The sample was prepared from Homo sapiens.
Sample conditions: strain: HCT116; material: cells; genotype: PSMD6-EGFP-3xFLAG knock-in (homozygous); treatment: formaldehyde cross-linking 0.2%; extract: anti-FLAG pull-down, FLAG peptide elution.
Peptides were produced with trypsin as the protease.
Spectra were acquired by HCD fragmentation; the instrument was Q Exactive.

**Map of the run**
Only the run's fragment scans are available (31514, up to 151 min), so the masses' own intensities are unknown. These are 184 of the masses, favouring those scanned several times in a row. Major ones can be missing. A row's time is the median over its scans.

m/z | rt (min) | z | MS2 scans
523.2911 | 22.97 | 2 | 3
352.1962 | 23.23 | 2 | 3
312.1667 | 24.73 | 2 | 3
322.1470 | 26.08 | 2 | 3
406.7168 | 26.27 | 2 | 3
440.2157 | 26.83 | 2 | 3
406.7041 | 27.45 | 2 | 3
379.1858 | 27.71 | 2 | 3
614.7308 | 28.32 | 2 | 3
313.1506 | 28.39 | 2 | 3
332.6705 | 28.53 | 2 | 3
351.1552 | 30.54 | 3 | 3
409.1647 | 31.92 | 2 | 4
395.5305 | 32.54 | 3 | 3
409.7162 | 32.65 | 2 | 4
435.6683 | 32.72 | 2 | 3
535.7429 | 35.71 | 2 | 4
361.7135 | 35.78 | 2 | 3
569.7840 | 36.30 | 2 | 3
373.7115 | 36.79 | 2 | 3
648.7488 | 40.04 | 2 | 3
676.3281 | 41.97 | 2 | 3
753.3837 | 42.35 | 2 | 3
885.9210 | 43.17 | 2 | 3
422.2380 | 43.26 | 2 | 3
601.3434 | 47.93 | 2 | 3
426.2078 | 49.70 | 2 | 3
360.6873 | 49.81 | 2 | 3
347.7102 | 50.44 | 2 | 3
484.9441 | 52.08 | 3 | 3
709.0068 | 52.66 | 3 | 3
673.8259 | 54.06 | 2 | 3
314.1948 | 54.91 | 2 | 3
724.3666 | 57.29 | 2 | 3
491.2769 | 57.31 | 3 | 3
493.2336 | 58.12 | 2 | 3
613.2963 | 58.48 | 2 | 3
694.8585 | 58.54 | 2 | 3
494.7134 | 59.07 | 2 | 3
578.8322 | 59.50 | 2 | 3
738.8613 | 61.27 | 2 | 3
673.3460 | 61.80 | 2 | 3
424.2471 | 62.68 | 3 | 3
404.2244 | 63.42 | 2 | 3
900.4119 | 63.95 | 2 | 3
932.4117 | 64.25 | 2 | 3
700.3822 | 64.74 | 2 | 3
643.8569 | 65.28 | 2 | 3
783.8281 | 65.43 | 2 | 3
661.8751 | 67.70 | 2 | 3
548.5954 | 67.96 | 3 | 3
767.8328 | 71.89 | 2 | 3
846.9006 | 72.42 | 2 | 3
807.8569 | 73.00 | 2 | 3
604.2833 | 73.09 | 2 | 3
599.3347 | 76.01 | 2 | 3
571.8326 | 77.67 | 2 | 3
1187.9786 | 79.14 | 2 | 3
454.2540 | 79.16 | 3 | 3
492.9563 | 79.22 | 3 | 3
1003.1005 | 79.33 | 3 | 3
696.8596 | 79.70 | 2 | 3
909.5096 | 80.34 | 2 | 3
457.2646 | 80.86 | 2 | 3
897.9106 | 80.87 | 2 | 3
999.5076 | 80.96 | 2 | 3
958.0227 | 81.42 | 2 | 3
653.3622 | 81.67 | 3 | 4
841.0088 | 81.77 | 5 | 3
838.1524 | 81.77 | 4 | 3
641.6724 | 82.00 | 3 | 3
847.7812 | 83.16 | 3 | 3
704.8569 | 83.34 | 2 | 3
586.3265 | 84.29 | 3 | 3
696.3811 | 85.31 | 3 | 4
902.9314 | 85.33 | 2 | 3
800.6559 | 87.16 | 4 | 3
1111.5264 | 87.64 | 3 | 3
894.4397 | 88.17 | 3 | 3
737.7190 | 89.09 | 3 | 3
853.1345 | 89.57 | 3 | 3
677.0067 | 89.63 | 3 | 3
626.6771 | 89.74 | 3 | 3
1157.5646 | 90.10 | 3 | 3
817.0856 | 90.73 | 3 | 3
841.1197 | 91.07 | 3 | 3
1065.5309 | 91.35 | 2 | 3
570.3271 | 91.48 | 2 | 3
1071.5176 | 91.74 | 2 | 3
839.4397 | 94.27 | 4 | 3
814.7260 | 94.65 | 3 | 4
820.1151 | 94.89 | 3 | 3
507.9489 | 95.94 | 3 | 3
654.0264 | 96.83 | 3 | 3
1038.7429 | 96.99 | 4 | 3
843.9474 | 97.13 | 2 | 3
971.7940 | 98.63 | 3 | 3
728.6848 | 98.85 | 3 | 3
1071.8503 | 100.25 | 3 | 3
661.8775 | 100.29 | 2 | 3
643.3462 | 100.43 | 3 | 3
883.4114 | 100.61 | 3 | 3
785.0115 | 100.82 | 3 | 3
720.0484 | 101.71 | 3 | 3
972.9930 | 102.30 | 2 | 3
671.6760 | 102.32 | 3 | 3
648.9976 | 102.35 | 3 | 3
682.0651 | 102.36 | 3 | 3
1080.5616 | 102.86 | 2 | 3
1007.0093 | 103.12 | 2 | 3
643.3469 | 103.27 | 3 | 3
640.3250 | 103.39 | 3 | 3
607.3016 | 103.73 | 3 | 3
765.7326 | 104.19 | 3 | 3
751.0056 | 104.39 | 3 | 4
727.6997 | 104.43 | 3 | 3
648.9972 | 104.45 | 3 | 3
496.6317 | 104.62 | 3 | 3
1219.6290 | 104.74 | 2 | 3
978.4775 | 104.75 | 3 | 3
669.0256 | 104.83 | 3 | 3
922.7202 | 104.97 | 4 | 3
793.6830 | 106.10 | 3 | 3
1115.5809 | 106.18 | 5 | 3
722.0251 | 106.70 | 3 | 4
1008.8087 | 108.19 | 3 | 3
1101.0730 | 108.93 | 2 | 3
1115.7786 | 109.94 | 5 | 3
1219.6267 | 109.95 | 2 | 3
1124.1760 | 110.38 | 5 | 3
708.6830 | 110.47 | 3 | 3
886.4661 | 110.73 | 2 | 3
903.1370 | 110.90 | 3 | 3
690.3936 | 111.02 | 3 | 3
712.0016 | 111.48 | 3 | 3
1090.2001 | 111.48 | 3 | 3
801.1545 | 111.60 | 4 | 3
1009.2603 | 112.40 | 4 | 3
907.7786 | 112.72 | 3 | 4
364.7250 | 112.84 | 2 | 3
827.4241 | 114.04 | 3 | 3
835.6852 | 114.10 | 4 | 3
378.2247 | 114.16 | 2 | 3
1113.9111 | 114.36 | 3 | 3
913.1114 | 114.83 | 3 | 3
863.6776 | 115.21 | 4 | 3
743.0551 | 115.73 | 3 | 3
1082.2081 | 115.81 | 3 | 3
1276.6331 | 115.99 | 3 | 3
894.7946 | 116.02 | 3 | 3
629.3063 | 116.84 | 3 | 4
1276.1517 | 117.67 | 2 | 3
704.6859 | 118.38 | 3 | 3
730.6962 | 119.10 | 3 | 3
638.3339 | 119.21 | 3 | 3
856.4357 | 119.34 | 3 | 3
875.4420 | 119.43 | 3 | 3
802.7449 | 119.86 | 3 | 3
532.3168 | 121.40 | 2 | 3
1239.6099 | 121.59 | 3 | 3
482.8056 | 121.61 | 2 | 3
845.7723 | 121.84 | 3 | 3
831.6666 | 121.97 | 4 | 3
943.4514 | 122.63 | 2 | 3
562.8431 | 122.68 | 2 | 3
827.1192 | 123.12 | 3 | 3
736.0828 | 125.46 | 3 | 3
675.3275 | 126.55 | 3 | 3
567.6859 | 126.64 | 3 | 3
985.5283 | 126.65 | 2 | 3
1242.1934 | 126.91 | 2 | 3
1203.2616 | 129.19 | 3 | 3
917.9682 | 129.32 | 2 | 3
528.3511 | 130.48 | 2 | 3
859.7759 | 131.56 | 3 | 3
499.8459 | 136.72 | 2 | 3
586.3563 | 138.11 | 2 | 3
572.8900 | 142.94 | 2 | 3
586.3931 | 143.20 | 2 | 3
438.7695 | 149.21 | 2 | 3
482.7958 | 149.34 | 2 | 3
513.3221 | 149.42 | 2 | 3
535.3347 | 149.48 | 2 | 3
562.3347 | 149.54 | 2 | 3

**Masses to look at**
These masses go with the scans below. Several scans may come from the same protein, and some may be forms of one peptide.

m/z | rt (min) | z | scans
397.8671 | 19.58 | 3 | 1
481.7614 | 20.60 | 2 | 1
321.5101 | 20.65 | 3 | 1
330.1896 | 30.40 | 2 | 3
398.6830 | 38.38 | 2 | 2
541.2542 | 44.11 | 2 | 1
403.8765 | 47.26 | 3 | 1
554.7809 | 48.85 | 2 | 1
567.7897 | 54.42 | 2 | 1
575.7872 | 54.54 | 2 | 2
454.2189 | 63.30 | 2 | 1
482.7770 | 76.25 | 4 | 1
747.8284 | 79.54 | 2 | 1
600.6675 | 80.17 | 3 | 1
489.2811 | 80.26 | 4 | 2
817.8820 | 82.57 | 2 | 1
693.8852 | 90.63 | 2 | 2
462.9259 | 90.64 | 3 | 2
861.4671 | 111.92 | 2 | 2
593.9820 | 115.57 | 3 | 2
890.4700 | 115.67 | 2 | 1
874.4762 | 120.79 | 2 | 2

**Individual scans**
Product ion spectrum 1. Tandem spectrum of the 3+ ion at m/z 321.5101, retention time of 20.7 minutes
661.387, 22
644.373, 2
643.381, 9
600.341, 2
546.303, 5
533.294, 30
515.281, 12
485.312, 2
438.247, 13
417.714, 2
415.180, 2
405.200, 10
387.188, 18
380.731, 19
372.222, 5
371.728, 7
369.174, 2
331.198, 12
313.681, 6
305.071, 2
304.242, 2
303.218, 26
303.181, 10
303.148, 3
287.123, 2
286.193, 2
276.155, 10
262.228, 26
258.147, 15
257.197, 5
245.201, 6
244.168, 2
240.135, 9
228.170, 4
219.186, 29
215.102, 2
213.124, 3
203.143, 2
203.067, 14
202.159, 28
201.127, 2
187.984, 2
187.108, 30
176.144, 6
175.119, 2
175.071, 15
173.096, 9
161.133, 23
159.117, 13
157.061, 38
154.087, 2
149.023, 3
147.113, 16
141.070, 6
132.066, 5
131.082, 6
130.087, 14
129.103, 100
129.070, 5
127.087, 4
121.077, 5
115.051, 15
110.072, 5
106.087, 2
Fragment matches: {"y1": 147.113, "y2": 276.155, "y3": 405.200, "y4": 533.294, "y5": 661.387, "y5^2": 331.198, "y6^2": 380.731, "y7^2": 438.247, "b2": 203.067, "y1-18": 129.103, "y1-17": 130.087, "y2-18": 258.147, "y3-18": 387.188, "y4-18": 515.281, "y5-18": 643.381, "y5-17": 644.373, "y6-18^2": 371.728, "y6-17^2": 372.222, "a2": 175.071, "int(VKKE)": 485.312}
Hits:
1. SDVKKEEK, 99%

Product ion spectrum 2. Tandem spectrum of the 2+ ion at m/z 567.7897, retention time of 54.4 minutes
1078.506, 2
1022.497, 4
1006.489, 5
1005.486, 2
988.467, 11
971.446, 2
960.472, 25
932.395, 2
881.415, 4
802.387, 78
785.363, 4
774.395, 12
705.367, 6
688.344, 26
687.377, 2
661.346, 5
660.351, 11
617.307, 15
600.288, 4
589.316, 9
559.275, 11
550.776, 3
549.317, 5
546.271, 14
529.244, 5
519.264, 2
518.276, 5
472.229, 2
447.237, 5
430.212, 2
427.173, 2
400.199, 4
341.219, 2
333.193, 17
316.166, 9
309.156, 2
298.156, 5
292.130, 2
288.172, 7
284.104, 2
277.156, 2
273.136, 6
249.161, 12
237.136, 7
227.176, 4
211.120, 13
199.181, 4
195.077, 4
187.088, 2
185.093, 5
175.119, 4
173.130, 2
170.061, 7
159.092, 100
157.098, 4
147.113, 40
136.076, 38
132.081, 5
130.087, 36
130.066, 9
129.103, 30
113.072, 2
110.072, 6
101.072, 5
Fragment matches: {"y1": 147.113, "y2": 333.193, "y3": 447.237, "y4": 518.276, "y5": 589.316, "y7": 881.415, "y8^2": 519.264, "b4": 546.271, "b5": 617.307, "b5^2": 309.156, "b6": 688.344, "b7": 802.387, "b8": 988.467, "y1-18": 129.103, "y1-17": 130.087, "y2-17": 316.166, "y3-17": 430.212, "b2-17": 237.136, "b3-17": 400.199, "b4-17": 529.244, "b7-17": 785.363, "b8-17": 971.446, "a6": 660.351, "a7": 774.395, "a8": 960.472, "p-17^2": 559.275, "immonium Y": 136.076, "immonium W": 159.092}
Hits:
1. [+26.0157]-ARYEAANWK, 90%

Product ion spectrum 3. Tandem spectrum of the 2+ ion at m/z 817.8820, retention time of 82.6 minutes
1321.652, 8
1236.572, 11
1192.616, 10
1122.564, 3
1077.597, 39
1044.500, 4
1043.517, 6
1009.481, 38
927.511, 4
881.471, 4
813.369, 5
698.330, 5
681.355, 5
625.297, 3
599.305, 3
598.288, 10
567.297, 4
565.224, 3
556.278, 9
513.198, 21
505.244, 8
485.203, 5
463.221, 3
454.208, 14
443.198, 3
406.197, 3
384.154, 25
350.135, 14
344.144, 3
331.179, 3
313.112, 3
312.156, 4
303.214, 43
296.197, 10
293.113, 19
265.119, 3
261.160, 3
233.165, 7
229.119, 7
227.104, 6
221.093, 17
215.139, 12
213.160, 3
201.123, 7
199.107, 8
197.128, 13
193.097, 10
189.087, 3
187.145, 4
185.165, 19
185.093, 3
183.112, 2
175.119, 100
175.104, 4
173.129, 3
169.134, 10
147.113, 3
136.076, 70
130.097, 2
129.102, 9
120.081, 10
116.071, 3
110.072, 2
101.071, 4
Fragment matches: {"y1": 175.119, "y2": 303.214, "y3": 454.208, "y4": 567.297, "y5": 698.330, "y8": 1009.481, "y8^2": 505.244, "y9": 1122.564, "b2": 221.093, "b3": 384.154, "b4": 513.198, "a2": 193.097, "a4": 485.203, "int(PV-28)": 169.134, "int(PV)": 197.128, "int(YE-28)": 265.119, "int(YE)": 293.113, "int(PVD)": 312.156, "int(GYE)": 350.135, "int(YEI)": 406.197, "int(PVDM)": 443.198, "int(GYEI)": 463.221, "int(PVDML)": 556.278, "immonium Y": 136.076}
Hits:
1. YGYEIPVDMLC[+47.9847]KR, 90%

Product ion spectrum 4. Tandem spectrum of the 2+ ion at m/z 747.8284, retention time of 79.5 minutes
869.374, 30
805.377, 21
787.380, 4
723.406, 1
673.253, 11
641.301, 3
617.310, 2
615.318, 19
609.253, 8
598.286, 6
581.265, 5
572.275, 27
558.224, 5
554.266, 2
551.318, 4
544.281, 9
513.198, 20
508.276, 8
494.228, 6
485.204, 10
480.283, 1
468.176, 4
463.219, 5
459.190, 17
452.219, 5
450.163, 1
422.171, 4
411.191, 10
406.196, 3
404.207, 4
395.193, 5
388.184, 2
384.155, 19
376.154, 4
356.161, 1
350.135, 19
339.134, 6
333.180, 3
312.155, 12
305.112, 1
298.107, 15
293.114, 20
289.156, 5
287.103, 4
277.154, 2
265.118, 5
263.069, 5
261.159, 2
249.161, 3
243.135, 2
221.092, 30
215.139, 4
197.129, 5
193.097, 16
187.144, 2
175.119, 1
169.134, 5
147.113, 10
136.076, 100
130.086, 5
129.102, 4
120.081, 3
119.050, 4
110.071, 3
Against scan 3, the neutral mass is about 140.11 Da lighter. Shared peaks include scan 3's b2, b3 and b4. Shifted by that mass: that scan's y5 to 558.224 (y4 here), y8 to 869.374 (y7 here).
Fragment matches: {"y1": 147.113, "y2": 298.107, "y3": 411.191, "y4": 558.224, "y5": 673.253, "y7": 869.374, "b2": 221.092, "b3": 384.155, "b4": 513.198, "y1-18": 129.102, "y1-17": 130.086, "y4-64": 494.228, "y5-64": 609.253, "y7-64": 805.377, "a2": 193.097, "a3": 356.161, "a4": 485.204, "int(PV-28)": 169.134, "int(PV)": 197.129, "int(EI-28)": 215.139, "int(EI)": 243.135, "int(DM[+15.9949])": 263.069, "int(YE-28)": 265.118, "int(YE)": 293.114, "int(PVD)": 312.155, "int(GYE)": 350.135, "int(DM[+15.9949]L)": 376.154, "int(YEI-18)": 388.184, "int(YEI)": 406.196, "int(PVDM[+15.9949])": 459.190, "int(GYEI)": 463.219, "int(PVDM[+15.9949]L)": 572.275, "immonium Y": 136.076}
Hits:
1. YGYEIPVDM[+15.9949]LC[+47.9847]K, 90%

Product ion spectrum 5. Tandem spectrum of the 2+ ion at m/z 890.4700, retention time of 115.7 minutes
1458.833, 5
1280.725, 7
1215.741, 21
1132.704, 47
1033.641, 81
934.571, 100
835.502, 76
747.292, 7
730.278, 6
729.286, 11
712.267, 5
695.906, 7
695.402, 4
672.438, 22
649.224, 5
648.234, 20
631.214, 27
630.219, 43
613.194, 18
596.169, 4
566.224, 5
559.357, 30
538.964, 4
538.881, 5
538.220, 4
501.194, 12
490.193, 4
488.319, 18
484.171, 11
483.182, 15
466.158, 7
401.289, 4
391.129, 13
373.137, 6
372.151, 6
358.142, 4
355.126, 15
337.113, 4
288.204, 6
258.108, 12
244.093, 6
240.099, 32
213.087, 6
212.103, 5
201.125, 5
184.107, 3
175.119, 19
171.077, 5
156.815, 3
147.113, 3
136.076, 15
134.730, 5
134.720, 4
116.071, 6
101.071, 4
Fragment matches: {"y1": 175.119, "y2": 288.204, "y3": 401.289, "y4": 488.319, "y5": 559.357, "y6": 672.438, "y7": 835.502, "y8": 934.571, "y9": 1033.641, "y10": 1132.704, "b2": 258.108, "b3": 373.137, "b4": 501.194, "b5": 648.234, "b6": 747.292, "y11-64": 1215.741, "y12-18^2": 695.402, "y13-64": 1458.833, "b2-18": 240.099, "b3-18": 355.126, "b4-18": 483.182, "b4-17": 484.171, "b5-18": 630.219, "b6-18": 729.286, "b6-17": 730.278, "a1": 116.071, "int(SL)": 201.125, "int(DQ)": 244.093, "int(DQM[+15.9949])": 391.129, "int(DQM[+15.9949]V)": 490.193, "immonium Q": 101.071, "immonium Y": 136.076, "y12-18^2 isotope": 695.906}
Hits:
1. [+42.0106]-TNDQM[+15.9949]VVVYLASLIR, 55%

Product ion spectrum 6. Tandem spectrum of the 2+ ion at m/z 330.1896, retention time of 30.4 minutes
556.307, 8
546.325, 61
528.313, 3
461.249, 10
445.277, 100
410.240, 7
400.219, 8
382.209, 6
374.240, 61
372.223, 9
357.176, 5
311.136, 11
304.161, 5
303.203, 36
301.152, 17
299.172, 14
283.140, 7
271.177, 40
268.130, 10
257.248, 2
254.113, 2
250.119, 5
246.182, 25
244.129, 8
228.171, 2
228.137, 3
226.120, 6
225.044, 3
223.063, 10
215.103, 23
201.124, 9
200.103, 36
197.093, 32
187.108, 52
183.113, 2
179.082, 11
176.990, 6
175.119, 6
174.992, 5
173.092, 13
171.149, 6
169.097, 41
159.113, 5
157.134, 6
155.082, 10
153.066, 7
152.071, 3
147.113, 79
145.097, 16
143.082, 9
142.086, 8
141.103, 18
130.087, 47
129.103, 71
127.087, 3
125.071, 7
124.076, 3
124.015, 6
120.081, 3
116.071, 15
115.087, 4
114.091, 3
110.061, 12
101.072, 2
Fragment matches: {"y1": 147.113, "y2": 246.182, "y3": 303.203, "y4": 374.240, "y5": 445.277, "y6": 546.325, "b2": 215.103, "b4": 357.176, "y1-18": 129.103, "y1-17": 130.087, "y2-18": 228.171, "y6-18": 528.313, "b2-18": 197.093, "b3-18": 268.130, "a2": 187.108, "int(AA-28)": 115.087, "int(AA)": 143.082, "int(TA-28)": 145.097, "int(TA-18)": 155.082, "int(TA)": 173.092, "int(AAG)": 200.103, "int(TAA-18)": 226.120, "int(TAA)": 244.129, "int(AAGV)": 299.172, "int(TAAG)": 301.152}
Hits:
1. [+42.0106]-ATAAGVK, 85%

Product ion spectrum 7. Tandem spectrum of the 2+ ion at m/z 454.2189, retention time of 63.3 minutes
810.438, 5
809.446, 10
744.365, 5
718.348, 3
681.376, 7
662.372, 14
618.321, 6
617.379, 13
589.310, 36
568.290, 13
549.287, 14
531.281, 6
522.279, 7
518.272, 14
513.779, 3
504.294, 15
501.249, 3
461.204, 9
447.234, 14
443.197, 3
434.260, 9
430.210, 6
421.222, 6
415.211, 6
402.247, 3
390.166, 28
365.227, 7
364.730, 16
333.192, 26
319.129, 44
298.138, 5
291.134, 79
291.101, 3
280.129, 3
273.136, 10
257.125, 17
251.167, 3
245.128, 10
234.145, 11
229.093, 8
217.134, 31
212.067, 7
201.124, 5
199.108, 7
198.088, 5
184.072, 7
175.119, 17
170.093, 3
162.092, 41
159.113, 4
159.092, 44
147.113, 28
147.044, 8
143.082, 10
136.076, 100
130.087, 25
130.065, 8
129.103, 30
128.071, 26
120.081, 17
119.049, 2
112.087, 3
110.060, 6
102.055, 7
Against scan 2, the neutral mass is about 227.14 Da lighter. The peaks in common include that scan's y1, y2, y3, y4 and y5. Shifted by that mass: scan 2's b4 to 319.129 (b2 here), b5 to 390.166 (b3 here), b6 to 461.204 (b4 here).
Fragment matches: {"y1": 147.113, "y2": 333.192, "y3": 447.234, "y4": 518.272, "y5": 589.310, "y6": 718.348, "b2": 319.129, "b3": 390.166, "b4": 461.204, "y1-18": 129.103, "y1-17": 130.087, "y3-17": 430.210, "y4-17": 501.249, "b4-18": 443.197, "a1": 162.092, "a2": 291.134, "int(AA)": 143.082, "int(AAN)": 257.125, "immonium E": 102.055, "immonium Y": 136.076, "immonium W": 159.092}
Hits:
1. [+26.0157]-YEAANWK, 80%

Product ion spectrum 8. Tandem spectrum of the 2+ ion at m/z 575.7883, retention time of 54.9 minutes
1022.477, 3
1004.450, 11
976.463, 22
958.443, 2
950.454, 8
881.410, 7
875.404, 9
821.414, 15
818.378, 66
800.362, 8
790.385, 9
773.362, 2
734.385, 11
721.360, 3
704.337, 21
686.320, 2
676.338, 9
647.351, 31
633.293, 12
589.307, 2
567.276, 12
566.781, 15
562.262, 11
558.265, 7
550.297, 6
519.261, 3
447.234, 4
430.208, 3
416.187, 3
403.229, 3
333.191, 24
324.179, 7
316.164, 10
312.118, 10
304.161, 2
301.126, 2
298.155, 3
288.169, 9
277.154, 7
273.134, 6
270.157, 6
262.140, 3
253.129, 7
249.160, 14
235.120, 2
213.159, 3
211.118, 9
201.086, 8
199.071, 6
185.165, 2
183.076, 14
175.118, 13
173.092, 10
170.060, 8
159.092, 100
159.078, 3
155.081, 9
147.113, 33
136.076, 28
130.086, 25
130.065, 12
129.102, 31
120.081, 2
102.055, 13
Relative to scan 2, this peptide measures about 16.00 Da heavier. The peaks in common include scan 2's y1, y2, y3, y5, y7 and y8^2. Moved by the same mass: scan 2's b4 to 562.262, b5 to 633.293, b6 to 704.337, b7 to 818.378, b8 to 1004.450.
Fragment matches: {"y1": 147.113, "y2": 333.191, "y3": 447.234, "y5": 589.307, "y7": 881.410, "y8^2": 519.261, "b2": 270.157, "b4": 562.262, "b5": 633.293, "b6": 704.337, "b7": 818.378, "b8": 1004.450, "y1-18": 129.102, "y1-17": 130.086, "y2-17": 316.164, "y3-17": 430.208, "b2-17": 253.129, "b3-17": 416.187, "b6-18": 686.320, "b7-18": 800.362, "a6": 676.338, "a7": 790.385, "a8": 976.463, "p-18^2": 566.781, "p-17^2": 567.276, "int(EA-28)": 173.092, "int(EA-18)": 183.076, "int(EA)": 201.086, "int(NW-28)": 273.134, "int(NW)": 301.126, "immonium E": 102.055, "immonium Y": 136.076, "immonium W": 159.092}
Hits:
1. [+42.0106]-ARYEAANWK, 85%

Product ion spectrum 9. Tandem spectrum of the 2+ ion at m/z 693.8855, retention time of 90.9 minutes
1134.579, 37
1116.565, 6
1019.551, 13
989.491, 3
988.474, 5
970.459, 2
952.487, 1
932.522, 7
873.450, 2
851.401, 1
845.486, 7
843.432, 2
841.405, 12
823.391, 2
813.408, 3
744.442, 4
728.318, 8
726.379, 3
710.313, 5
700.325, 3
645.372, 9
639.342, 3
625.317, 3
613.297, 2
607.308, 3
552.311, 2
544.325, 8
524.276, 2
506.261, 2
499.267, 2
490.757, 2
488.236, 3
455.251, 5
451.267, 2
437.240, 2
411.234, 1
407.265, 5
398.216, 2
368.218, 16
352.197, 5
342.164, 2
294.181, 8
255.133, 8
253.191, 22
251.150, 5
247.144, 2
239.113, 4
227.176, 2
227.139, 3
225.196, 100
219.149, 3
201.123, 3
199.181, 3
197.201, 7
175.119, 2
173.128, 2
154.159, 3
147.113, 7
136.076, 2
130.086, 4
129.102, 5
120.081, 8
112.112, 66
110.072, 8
Fragment matches: {"y1": 147.113, "y2": 294.181, "y3": 407.265, "y4": 544.325, "y5": 645.372, "y6": 744.442, "y7": 845.486, "y8": 932.522, "y9": 1019.551, "y10": 1134.579, "b2": 253.191, "b3": 368.218, "b4": 455.251, "b9^2": 490.757, "y1-18": 129.102, "y1-17": 130.086, "y10-18": 1116.565, "b4-18": 437.240, "b5-18": 524.276, "b6-18": 625.317, "a1": 112.112, "a2": 225.196, "int(TV-28)": 173.128, "int(TV)": 201.123, "int(TH)": 239.113, "int(HL)": 251.150, "int(THL)": 352.197, "int(HLF)": 398.216, "int(VTHL)": 451.267, "int(THLF)": 499.267, "immonium H": 110.072, "immonium F": 120.081}
Hits:
1. [+26.0157]-LLDSSTVTHLFK, 80%

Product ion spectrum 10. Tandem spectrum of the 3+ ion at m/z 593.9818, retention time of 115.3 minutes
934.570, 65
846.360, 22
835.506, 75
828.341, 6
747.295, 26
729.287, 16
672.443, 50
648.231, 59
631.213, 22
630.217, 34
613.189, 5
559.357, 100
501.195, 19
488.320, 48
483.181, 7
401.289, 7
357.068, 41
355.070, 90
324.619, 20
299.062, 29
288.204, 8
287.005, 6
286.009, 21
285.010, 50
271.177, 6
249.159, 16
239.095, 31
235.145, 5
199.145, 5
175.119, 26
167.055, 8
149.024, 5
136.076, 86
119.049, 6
Fragment matches: {"y1": 175.119, "y2": 288.204, "y3": 401.289, "y4": 488.320, "y5": 559.357, "y6": 672.443, "y7": 835.506, "y8": 934.570, "b4": 501.195, "b5": 648.231, "b6": 747.295, "b7": 846.360, "y2-17": 271.177, "b4-18": 483.181, "b5-18": 630.217, "b6-18": 729.287, "int(VV)": 199.145, "immonium Y": 136.076}
Hits:
1. [+42.0106]-TNDQM[+15.9949]VVVYLASLIR, 85%

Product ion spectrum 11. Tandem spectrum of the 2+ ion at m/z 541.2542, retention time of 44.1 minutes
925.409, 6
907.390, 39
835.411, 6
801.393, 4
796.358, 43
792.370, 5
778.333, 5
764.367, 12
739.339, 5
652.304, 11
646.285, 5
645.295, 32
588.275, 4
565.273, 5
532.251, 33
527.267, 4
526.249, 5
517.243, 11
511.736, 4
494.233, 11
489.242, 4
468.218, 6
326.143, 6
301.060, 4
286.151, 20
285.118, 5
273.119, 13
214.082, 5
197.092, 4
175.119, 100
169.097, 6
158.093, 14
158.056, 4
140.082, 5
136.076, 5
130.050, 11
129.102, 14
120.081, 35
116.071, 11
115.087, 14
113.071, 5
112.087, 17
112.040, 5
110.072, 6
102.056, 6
Fragment matches: {"y1": 175.119, "y4": 494.233, "y5": 565.273, "y6": 652.304, "y7": 739.339, "y8": 796.358, "b1": 130.050, "b2": 286.151, "b6": 588.275, "b7": 645.295, "b8": 792.370, "b9": 907.390, "y1-17": 158.093, "y2-17": 273.119, "y9-17^2": 468.218, "b3-17": 326.143, "a1": 102.056, "a8": 764.367, "p-18^2": 532.251, "immonium R-17": 112.087, "immonium F": 120.081}
Hits:
1. [+42.0106]-SRGSSAGFDR, 99%

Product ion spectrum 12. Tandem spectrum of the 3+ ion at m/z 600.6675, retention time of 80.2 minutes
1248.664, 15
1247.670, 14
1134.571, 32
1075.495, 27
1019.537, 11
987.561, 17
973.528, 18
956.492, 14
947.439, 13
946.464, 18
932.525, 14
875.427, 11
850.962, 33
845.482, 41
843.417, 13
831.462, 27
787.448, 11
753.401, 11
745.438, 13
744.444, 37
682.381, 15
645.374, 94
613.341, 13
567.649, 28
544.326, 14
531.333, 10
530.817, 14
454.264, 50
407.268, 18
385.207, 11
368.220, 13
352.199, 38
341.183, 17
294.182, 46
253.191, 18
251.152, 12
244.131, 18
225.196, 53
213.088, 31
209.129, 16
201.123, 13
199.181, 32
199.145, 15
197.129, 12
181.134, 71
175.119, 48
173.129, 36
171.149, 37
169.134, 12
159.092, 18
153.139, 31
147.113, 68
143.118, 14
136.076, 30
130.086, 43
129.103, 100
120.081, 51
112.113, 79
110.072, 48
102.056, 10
Fragment matches: {"y1": 147.113, "y2": 294.182, "y3": 407.268, "y4": 544.326, "y5": 645.374, "y6": 744.444, "y7": 845.482, "y8": 932.525, "y10": 1134.571, "y11": 1247.670, "y15^2": 850.962, "y15^3": 567.649, "b2": 197.129, "y1-18": 129.103, "y1-17": 130.086, "a2": 169.134, "int(PDK)": 341.183, "int(THL)": 352.199, "int(PDKL)": 454.264, "int(PDKLLD)": 682.381, "immonium H": 110.072, "immonium F": 120.081, "y11 isotope": 1248.664}
Hits:
1. VPDKLLDSSTVTHLFK, 99%

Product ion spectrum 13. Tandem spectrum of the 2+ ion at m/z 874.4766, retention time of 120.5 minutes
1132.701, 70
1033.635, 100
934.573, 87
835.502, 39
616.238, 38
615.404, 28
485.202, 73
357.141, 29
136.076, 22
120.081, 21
Fragment matches: {"y7": 835.502, "y8": 934.573, "y9": 1033.635, "y10": 1132.701, "b3": 357.141, "b4": 485.202, "b5": 616.238, "immonium Y": 136.076}
Hits:
1. [+26.0157]-TNDQMVVVYLASLIR, 40%

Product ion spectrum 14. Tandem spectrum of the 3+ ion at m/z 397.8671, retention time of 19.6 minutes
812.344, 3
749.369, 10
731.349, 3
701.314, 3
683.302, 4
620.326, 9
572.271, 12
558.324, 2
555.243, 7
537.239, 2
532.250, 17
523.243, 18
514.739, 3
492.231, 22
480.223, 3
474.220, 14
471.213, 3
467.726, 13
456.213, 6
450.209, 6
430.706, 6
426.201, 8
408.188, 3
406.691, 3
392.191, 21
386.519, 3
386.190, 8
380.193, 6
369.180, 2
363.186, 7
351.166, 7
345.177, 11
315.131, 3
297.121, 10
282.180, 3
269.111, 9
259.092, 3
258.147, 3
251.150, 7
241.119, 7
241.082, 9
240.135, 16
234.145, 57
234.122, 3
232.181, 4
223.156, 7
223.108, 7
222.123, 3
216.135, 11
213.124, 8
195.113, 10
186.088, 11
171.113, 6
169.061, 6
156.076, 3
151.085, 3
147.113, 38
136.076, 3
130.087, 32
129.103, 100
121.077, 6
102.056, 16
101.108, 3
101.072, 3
Fragment matches: {"y1": 147.113, "y2": 234.145, "y3": 363.186, "y4": 492.231, "y5": 620.326, "y6": 749.369, "y8^2": 467.726, "y9^2": 532.250, "b2": 258.147, "b5": 572.271, "b9^2": 523.243, "y1-18": 129.103, "y1-17": 130.087, "y2-18": 216.135, "y3-18": 345.177, "y4-18": 474.220, "y7-17^2": 430.706, "b2-18": 240.135, "b2-17": 241.119, "b4-17": 426.201, "b5-17": 555.243, "b7-17^2": 406.691, "b8-17^2": 471.213, "a1": 101.108, "p-17^3": 392.191, "int(GQ)": 186.088, "int(EE-18)": 241.082, "int(EE)": 259.092, "int(EGQ-18)": 297.121, "int(EGQ)": 315.131, "immonium Q": 101.072, "immonium E": 102.056}
Hits:
1. KEGQEKEESK, 99%

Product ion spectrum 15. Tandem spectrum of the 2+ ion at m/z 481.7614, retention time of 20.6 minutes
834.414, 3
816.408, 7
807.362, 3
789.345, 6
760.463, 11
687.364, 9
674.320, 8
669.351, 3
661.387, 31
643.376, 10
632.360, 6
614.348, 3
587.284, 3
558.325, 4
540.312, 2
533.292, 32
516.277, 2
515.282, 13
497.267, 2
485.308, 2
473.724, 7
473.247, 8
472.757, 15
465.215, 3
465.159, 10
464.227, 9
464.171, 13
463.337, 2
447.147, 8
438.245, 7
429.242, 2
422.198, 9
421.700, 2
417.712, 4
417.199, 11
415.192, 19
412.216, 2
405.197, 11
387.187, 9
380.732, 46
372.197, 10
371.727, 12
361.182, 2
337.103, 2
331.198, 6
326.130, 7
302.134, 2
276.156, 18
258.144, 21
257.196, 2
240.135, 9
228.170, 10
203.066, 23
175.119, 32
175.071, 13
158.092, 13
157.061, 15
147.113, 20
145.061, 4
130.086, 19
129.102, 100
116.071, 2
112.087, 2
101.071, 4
The same neutral mass as scan 1, at another charge and at about the same time. Shared peaks include that scan's y1, y2, y3, y4, y5, y5^2, y6^2 and y7^2.
Fragment matches: {"y1": 147.113, "y2": 276.156, "y3": 405.197, "y4": 533.292, "y5": 661.387, "y5^2": 331.198, "y6": 760.463, "y6^2": 380.732, "y7^2": 438.245, "b2": 203.066, "b3": 302.134, "b5": 558.325, "b6": 687.364, "b7": 816.408, "y1-18": 129.102, "y1-17": 130.086, "y2-18": 258.144, "y3-18": 387.187, "y4-18": 515.282, "y5-18": 643.376, "y6-18^2": 371.727, "y7-18^2": 429.242, "b4-18": 412.216, "b5-18": 540.312, "b6-18": 669.351, "a2": 175.071, "p-18^2": 472.757, "p-17^2": 473.247, "int(VK)": 228.170, "int(KK)": 257.196, "int(VKKE)": 485.308}
Hits:
1. SDVKKEEK, 99%

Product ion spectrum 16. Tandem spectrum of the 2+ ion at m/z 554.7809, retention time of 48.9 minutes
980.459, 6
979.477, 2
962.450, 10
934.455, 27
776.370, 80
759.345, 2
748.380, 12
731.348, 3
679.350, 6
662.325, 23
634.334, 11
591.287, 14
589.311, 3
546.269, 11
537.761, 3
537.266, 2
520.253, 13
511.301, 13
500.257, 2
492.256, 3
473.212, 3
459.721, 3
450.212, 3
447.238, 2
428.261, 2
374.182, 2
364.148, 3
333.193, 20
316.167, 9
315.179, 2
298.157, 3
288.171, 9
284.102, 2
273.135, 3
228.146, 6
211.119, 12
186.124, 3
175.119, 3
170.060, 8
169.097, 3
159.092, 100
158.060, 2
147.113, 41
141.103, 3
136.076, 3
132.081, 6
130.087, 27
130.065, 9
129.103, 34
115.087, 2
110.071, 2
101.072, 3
Compared with scan 2, this peptide measures about 26.02 Da lighter. Shared peaks include scan 2's y1, y2, y3 and y5. Shifted by that mass: that scan's b4 to 520.253, b5 to 591.287, b6 to 662.325, b7 to 776.370, b8 to 962.450.
Fragment matches: {"y1": 147.113, "y2": 333.193, "y3": 447.238, "y5": 589.311, "b2": 228.146, "b4": 520.253, "b5": 591.287, "b6": 662.325, "b7": 776.370, "b8": 962.450, "y1-18": 129.103, "y1-17": 130.087, "y2-17": 316.167, "b2-17": 211.119, "b3-17": 374.182, "b7-17": 759.345, "b8-17^2": 473.212, "a4": 492.256, "a6": 634.334, "a7": 748.380, "a8": 934.455, "p-17^2": 546.269, "int(YEA)": 364.148, "immonium Y": 136.076, "immonium W": 159.092}
Hits:
1. ARYEAANWK, 99%

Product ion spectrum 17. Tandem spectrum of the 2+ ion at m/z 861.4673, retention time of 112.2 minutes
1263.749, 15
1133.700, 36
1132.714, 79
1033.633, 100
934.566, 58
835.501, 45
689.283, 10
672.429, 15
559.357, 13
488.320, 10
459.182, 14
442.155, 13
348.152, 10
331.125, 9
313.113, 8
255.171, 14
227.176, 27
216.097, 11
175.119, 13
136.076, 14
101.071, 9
Relative to scan 10, the neutral mass is about 58.00 Da lighter. Recurring here: scan 10's y1, y4, y5, y6, y7 and y8. Moved by the same mass: scan 10's b6 to 689.283.
Fragment matches: {"y1": 175.119, "y4": 488.320, "y5": 559.357, "y6": 672.429, "y7": 835.501, "y8": 934.566, "y9": 1033.633, "y10": 1132.714, "y11": 1263.749, "b2": 216.097, "b3": 331.125, "b4": 459.182, "b6": 689.283, "b3-18": 313.113, "b4-17": 442.155, "int(LI)": 227.176, "immonium Q": 101.071, "immonium Y": 136.076}
Hits:
1. TNDQMVVVYLASLIR, 99%

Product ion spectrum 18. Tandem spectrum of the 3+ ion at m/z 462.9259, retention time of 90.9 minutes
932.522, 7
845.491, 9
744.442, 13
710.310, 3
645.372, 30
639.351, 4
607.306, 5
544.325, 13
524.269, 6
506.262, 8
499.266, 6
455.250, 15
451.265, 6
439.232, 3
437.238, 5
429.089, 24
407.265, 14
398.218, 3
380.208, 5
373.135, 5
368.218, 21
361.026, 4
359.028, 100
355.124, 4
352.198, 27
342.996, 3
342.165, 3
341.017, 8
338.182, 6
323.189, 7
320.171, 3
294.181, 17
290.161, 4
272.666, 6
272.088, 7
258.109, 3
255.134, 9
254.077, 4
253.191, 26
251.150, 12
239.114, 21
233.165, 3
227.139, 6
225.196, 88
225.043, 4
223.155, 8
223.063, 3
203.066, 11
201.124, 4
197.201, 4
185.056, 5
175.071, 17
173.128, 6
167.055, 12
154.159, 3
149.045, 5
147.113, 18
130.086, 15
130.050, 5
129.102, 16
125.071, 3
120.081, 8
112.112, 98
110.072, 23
Relative to scan 12, the neutral mass is about 413.22 Da lighter. Shared peaks include that scan's y1, y2, y3, y4, y5, y6, y7 and y8.
Fragment matches: {"y1": 147.113, "y2": 294.181, "y3": 407.265, "y4": 544.325, "y4^2": 272.666, "y5": 645.372, "y5^2": 323.189, "y6": 744.442, "y7": 845.491, "y8": 932.522, "b2": 253.191, "b3": 368.218, "b4": 455.250, "y1-18": 129.102, "y1-17": 130.086, "b4-18": 437.238, "b5-18": 524.269, "a1": 112.112, "a2": 225.196, "int(TV-28)": 173.128, "int(SS)": 175.071, "int(DS-18)": 185.056, "int(TV)": 201.124, "int(DS)": 203.066, "int(HL-28)": 223.155, "int(TH)": 239.114, "int(HL)": 251.150, "int(VTH-18)": 320.171, "int(VTH)": 338.182, "int(THL)": 352.198, "int(HLF)": 398.218, "int(TVTH)": 439.232, "int(VTHL)": 451.265, "int(THLF)": 499.266, "immonium H": 110.072, "immonium F": 120.081}
Hits:
1. [+26.0157]-LLDSSTVTHLFK, 90%

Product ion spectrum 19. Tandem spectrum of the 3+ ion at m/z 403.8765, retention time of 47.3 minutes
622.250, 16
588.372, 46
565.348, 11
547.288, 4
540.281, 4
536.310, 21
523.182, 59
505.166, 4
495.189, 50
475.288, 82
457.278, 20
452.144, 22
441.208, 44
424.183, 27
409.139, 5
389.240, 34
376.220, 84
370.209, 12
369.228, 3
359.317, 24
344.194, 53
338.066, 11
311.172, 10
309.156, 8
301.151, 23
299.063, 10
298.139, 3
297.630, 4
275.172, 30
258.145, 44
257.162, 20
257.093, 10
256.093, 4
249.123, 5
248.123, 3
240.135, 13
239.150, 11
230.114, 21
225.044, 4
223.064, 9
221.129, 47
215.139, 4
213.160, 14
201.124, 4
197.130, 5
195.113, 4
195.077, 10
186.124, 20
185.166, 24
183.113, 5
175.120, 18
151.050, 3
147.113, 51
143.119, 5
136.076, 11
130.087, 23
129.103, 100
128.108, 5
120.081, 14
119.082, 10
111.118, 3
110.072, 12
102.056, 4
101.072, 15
Fragment matches: {"y1": 147.113, "y2": 275.172, "y3": 376.220, "y4": 475.288, "y5": 588.372, "b2": 186.124, "b3": 301.151, "b4": 452.144, "b5": 523.182, "b6": 622.250, "y1-18": 129.103, "y1-17": 130.087, "y2-18": 257.162, "y2-17": 258.145, "y4-18": 457.278, "a5": 495.189, "int(VT-18)": 183.113, "int(VI-28)": 185.166, "int(VT)": 201.124, "int(VI)": 213.160, "int(TQ)": 230.114, "int(DC[+47.9847]A)": 338.066, "immonium Q": 101.072}
Hits:
1. GKDC[+47.9847]AVIVTQK, 90%

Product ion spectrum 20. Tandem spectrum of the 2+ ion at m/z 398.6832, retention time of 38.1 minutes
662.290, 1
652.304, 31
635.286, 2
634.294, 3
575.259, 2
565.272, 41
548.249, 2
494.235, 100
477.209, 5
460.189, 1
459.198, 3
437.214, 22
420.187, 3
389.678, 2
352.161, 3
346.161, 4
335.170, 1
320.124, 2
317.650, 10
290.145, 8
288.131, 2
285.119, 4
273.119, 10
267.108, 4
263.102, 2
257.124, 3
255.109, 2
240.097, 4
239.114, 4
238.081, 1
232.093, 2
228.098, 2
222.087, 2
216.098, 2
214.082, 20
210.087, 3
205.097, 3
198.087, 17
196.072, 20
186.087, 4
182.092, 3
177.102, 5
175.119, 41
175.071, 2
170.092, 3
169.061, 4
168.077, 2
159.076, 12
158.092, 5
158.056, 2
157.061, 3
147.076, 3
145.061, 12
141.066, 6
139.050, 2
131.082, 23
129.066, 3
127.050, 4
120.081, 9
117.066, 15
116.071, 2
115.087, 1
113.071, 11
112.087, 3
Compared with scan 11, this peptide measures about 285.14 Da lighter. Shared peaks include scan 11's y1, y4, y5 and y6.
Fragment matches: {"y1": 175.119, "y2": 290.145, "y3": 437.214, "y4": 494.235, "y5": 565.272, "y6": 652.304, "b2": 145.061, "b3": 232.093, "y1-17": 158.092, "y2-17": 273.119, "y3-17": 420.187, "y4-17": 477.209, "y5-17": 548.249, "y6-18": 634.294, "y6-18^2": 317.650, "b2-18": 127.050, "b3-18": 214.082, "b4-18": 285.119, "a2": 117.066, "p-18^2": 389.678, "int(AG)": 129.066, "int(SA-28)": 131.082, "int(SA-18)": 141.066, "int(SS-28)": 147.076, "int(SS-18)": 157.061, "int(SA)": 159.076, "int(SS)": 175.071, "int(GF-28)": 177.102, "int(SAG-18)": 198.087, "int(GF)": 205.097, "int(SAG)": 216.098, "int(FD)": 263.102, "int(GFD)": 320.124, "immonium R-17": 112.087, "immonium F": 120.081}
Hits:
1. GSSAGFDR, 99%

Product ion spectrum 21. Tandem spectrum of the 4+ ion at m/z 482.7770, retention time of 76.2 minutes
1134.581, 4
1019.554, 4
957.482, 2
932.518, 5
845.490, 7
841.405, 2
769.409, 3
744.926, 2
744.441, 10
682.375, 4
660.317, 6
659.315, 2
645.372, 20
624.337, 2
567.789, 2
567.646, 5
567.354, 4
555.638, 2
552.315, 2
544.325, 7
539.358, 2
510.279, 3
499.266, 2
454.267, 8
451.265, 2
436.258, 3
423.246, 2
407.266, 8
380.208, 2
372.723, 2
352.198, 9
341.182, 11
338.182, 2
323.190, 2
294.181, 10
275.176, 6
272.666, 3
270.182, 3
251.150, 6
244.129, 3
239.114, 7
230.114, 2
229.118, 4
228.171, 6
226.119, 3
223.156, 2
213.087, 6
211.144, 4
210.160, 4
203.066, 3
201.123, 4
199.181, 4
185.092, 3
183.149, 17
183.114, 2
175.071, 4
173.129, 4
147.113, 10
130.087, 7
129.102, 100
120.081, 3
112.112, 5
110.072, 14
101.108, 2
Relative to scan 12, the neutral mass is about 128.10 Da heavier. Shared peaks include scan 12's y3, y4, y5, y6, y7, y8, y10 and y15^3.
Fragment matches: {"y1": 147.113, "y2": 294.181, "y3": 407.266, "y4": 544.325, "y4^2": 272.666, "y5": 645.372, "y5^2": 323.190, "y6": 744.441, "y6^2": 372.723, "y7": 845.490, "y7^2": 423.246, "y8": 932.518, "y9": 1019.554, "y9^2": 510.279, "y10": 1134.581, "y10^2": 567.789, "y11^2": 624.337, "y13^2": 744.926, "y15^3": 567.646, "b2": 228.171, "y1-18": 129.102, "y1-17": 130.087, "b2-18": 210.160, "b2-17": 211.144, "a1": 101.108, "int(VTH)": 338.182, "int(PDK)": 341.182, "int(THL)": 352.198, "int(VTHL)": 451.265, "int(PDKL)": 454.267, "int(THLF)": 499.266, "int(PDKLL)": 567.354, "int(PDKLLD)": 682.375, "immonium H": 110.072, "immonium F": 120.081}
Hits:
1. KVPDKLLDSSTVTHLFK, 99%

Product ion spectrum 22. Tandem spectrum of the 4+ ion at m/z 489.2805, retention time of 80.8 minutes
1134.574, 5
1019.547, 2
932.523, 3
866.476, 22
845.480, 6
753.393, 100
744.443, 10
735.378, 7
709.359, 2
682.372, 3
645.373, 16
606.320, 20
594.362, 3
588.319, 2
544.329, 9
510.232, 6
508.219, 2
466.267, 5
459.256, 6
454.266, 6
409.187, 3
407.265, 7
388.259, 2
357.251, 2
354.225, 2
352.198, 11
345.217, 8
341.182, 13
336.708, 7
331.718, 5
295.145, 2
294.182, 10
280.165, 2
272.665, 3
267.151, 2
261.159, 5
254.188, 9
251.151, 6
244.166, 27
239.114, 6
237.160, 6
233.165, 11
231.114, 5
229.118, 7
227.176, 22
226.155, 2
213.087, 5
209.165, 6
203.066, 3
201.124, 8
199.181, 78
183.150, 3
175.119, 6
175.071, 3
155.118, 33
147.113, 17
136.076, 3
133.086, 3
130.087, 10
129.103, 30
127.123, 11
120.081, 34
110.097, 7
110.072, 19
Compared with scan 21, the neutral mass is about 26.01 Da heavier. Shared peaks include scan 21's y4, y4^2, y5, y6, y7, y8, y9 and y10. Moved by the same mass: scan 21's b2 to 254.188.
Fragment matches: {"y1": 147.113, "y2": 294.182, "y3": 407.265, "y4": 544.329, "y4^2": 272.665, "y5": 645.373, "y6": 744.443, "y7": 845.480, "y8": 932.523, "y9": 1019.547, "y10": 1134.574, "b1": 155.118, "b2": 254.188, "b4": 466.267, "b5": 594.362, "b6^2": 354.225, "y1-18": 129.103, "y1-17": 130.087, "b2-17": 237.160, "b6-18^2": 345.217, "a1": 127.123, "int(PDK)": 341.182, "int(THL)": 352.198, "int(PDKL)": 454.266, "immonium H": 110.072, "immonium F": 120.081}
Hits:
1. [+26.0157]-KVPDKLLDSSTVTHLFK, 90%

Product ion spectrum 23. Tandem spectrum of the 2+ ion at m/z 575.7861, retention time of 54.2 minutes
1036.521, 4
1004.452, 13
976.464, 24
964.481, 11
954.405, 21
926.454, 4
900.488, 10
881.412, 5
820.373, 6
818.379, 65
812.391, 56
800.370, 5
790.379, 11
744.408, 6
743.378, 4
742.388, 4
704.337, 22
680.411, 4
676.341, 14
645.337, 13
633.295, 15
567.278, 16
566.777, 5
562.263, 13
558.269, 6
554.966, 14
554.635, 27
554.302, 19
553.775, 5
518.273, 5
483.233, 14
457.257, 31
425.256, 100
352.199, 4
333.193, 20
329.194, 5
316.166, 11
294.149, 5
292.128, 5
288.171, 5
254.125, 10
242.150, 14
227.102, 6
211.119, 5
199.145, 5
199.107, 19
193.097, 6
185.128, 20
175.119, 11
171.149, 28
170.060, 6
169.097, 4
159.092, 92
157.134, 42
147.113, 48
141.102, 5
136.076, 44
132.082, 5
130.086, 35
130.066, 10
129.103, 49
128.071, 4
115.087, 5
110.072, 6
The same precursor as scan 8. The peaks in common include that scan's b4, b5, b6, b7, b8, y1, y2 and y7.
Fragment matches: {"y1": 147.113, "y2": 333.193, "y4": 518.273, "y7": 881.412, "b4": 562.263, "b5": 633.295, "b6": 704.337, "b7": 818.379, "b8": 1004.452, "y1-18": 129.103, "y1-17": 130.086, "y2-17": 316.166, "b7-18": 800.370, "a6": 676.341, "a7": 790.379, "a8": 976.464, "p-18^2": 566.777, "p-17^2": 567.278, "immonium Y": 136.076, "immonium W": 159.092}
Hits:
1. [+42.0106]-ARYEAANWK, 55%

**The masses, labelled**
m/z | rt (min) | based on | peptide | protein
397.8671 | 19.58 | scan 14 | KEGQEKEESK | PSMD7
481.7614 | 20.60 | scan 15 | SDVKKEEK | PSMD7
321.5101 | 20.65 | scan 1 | SDVKKEEK | PSMD7
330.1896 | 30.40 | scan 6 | [+42.0106]-ATAAGVK | PSMA6
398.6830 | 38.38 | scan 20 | GSSAGFDR | PSMA6
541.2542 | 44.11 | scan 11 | [+42.0106]-SRGSSAGFDR | PSMA6
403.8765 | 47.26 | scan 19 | GKDC[+47.9847]AVIVTQK | PSMA6
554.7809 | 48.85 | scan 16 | ARYEAANWK | PSMA6
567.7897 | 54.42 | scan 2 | [+26.0157]-ARYEAANWK | PSMA6
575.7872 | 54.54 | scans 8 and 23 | [+42.0106]-ARYEAANWK | PSMA6
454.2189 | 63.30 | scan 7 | [+26.0157]-YEAANWK (uncertain) | PSMA6, if the peptide is right
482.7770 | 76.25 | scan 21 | KVPDKLLDSSTVTHLFK | PSMA6
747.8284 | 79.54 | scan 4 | YGYEIPVDM[+15.9949]LC[+47.9847]K | PSMA6
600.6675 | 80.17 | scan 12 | VPDKLLDSSTVTHLFK | PSMA6
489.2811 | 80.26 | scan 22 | [+26.0157]-KVPDKLLDSSTVTHLFK | PSMA6
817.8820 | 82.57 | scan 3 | YGYEIPVDMLC[+47.9847]KR | PSMA6
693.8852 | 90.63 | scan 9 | [+26.0157]-LLDSSTVTHLFK (uncertain) | PSMA6, if the peptide is right
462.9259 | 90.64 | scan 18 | [+26.0157]-LLDSSTVTHLFK | PSMA6
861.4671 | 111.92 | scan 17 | TNDQMVVVYLASLIR | PSMD7
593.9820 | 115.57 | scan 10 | [+42.0106]-TNDQM[+15.9949]VVVYLASLIR | PSMD7
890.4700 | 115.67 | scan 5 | [+42.0106]-TNDQM[+15.9949]VVVYLASLIR (uncertain) | PSMD7, if the peptide is right
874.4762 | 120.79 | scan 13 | [+26.0157]-TNDQMVVVYLASLIR (only a guess) | PSMD7, if the peptide is right

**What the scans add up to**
- Scans 1, 10, 14, 15 and 17: 3 peptides of 26S proteasome non-ATPase regulatory subunit 7 (PSMD7, P51665). These scans cover residues 253-267, 288-297 and 313-320 of its 324 residues. Scans 5 and 13 may belong here too.
- Scans 2, 3, 4, 6, 8, 11, 12, 16, 18, 19, 20, 21 and 22: 10 peptides of Proteasome subunit alpha type-6 (PSMA6, P60900). These scans cover residues 2-11, 44-71, 94-102, 105-117 and 165-171 of its 246 residues. Scans 7, 9 and 23 may belong here too.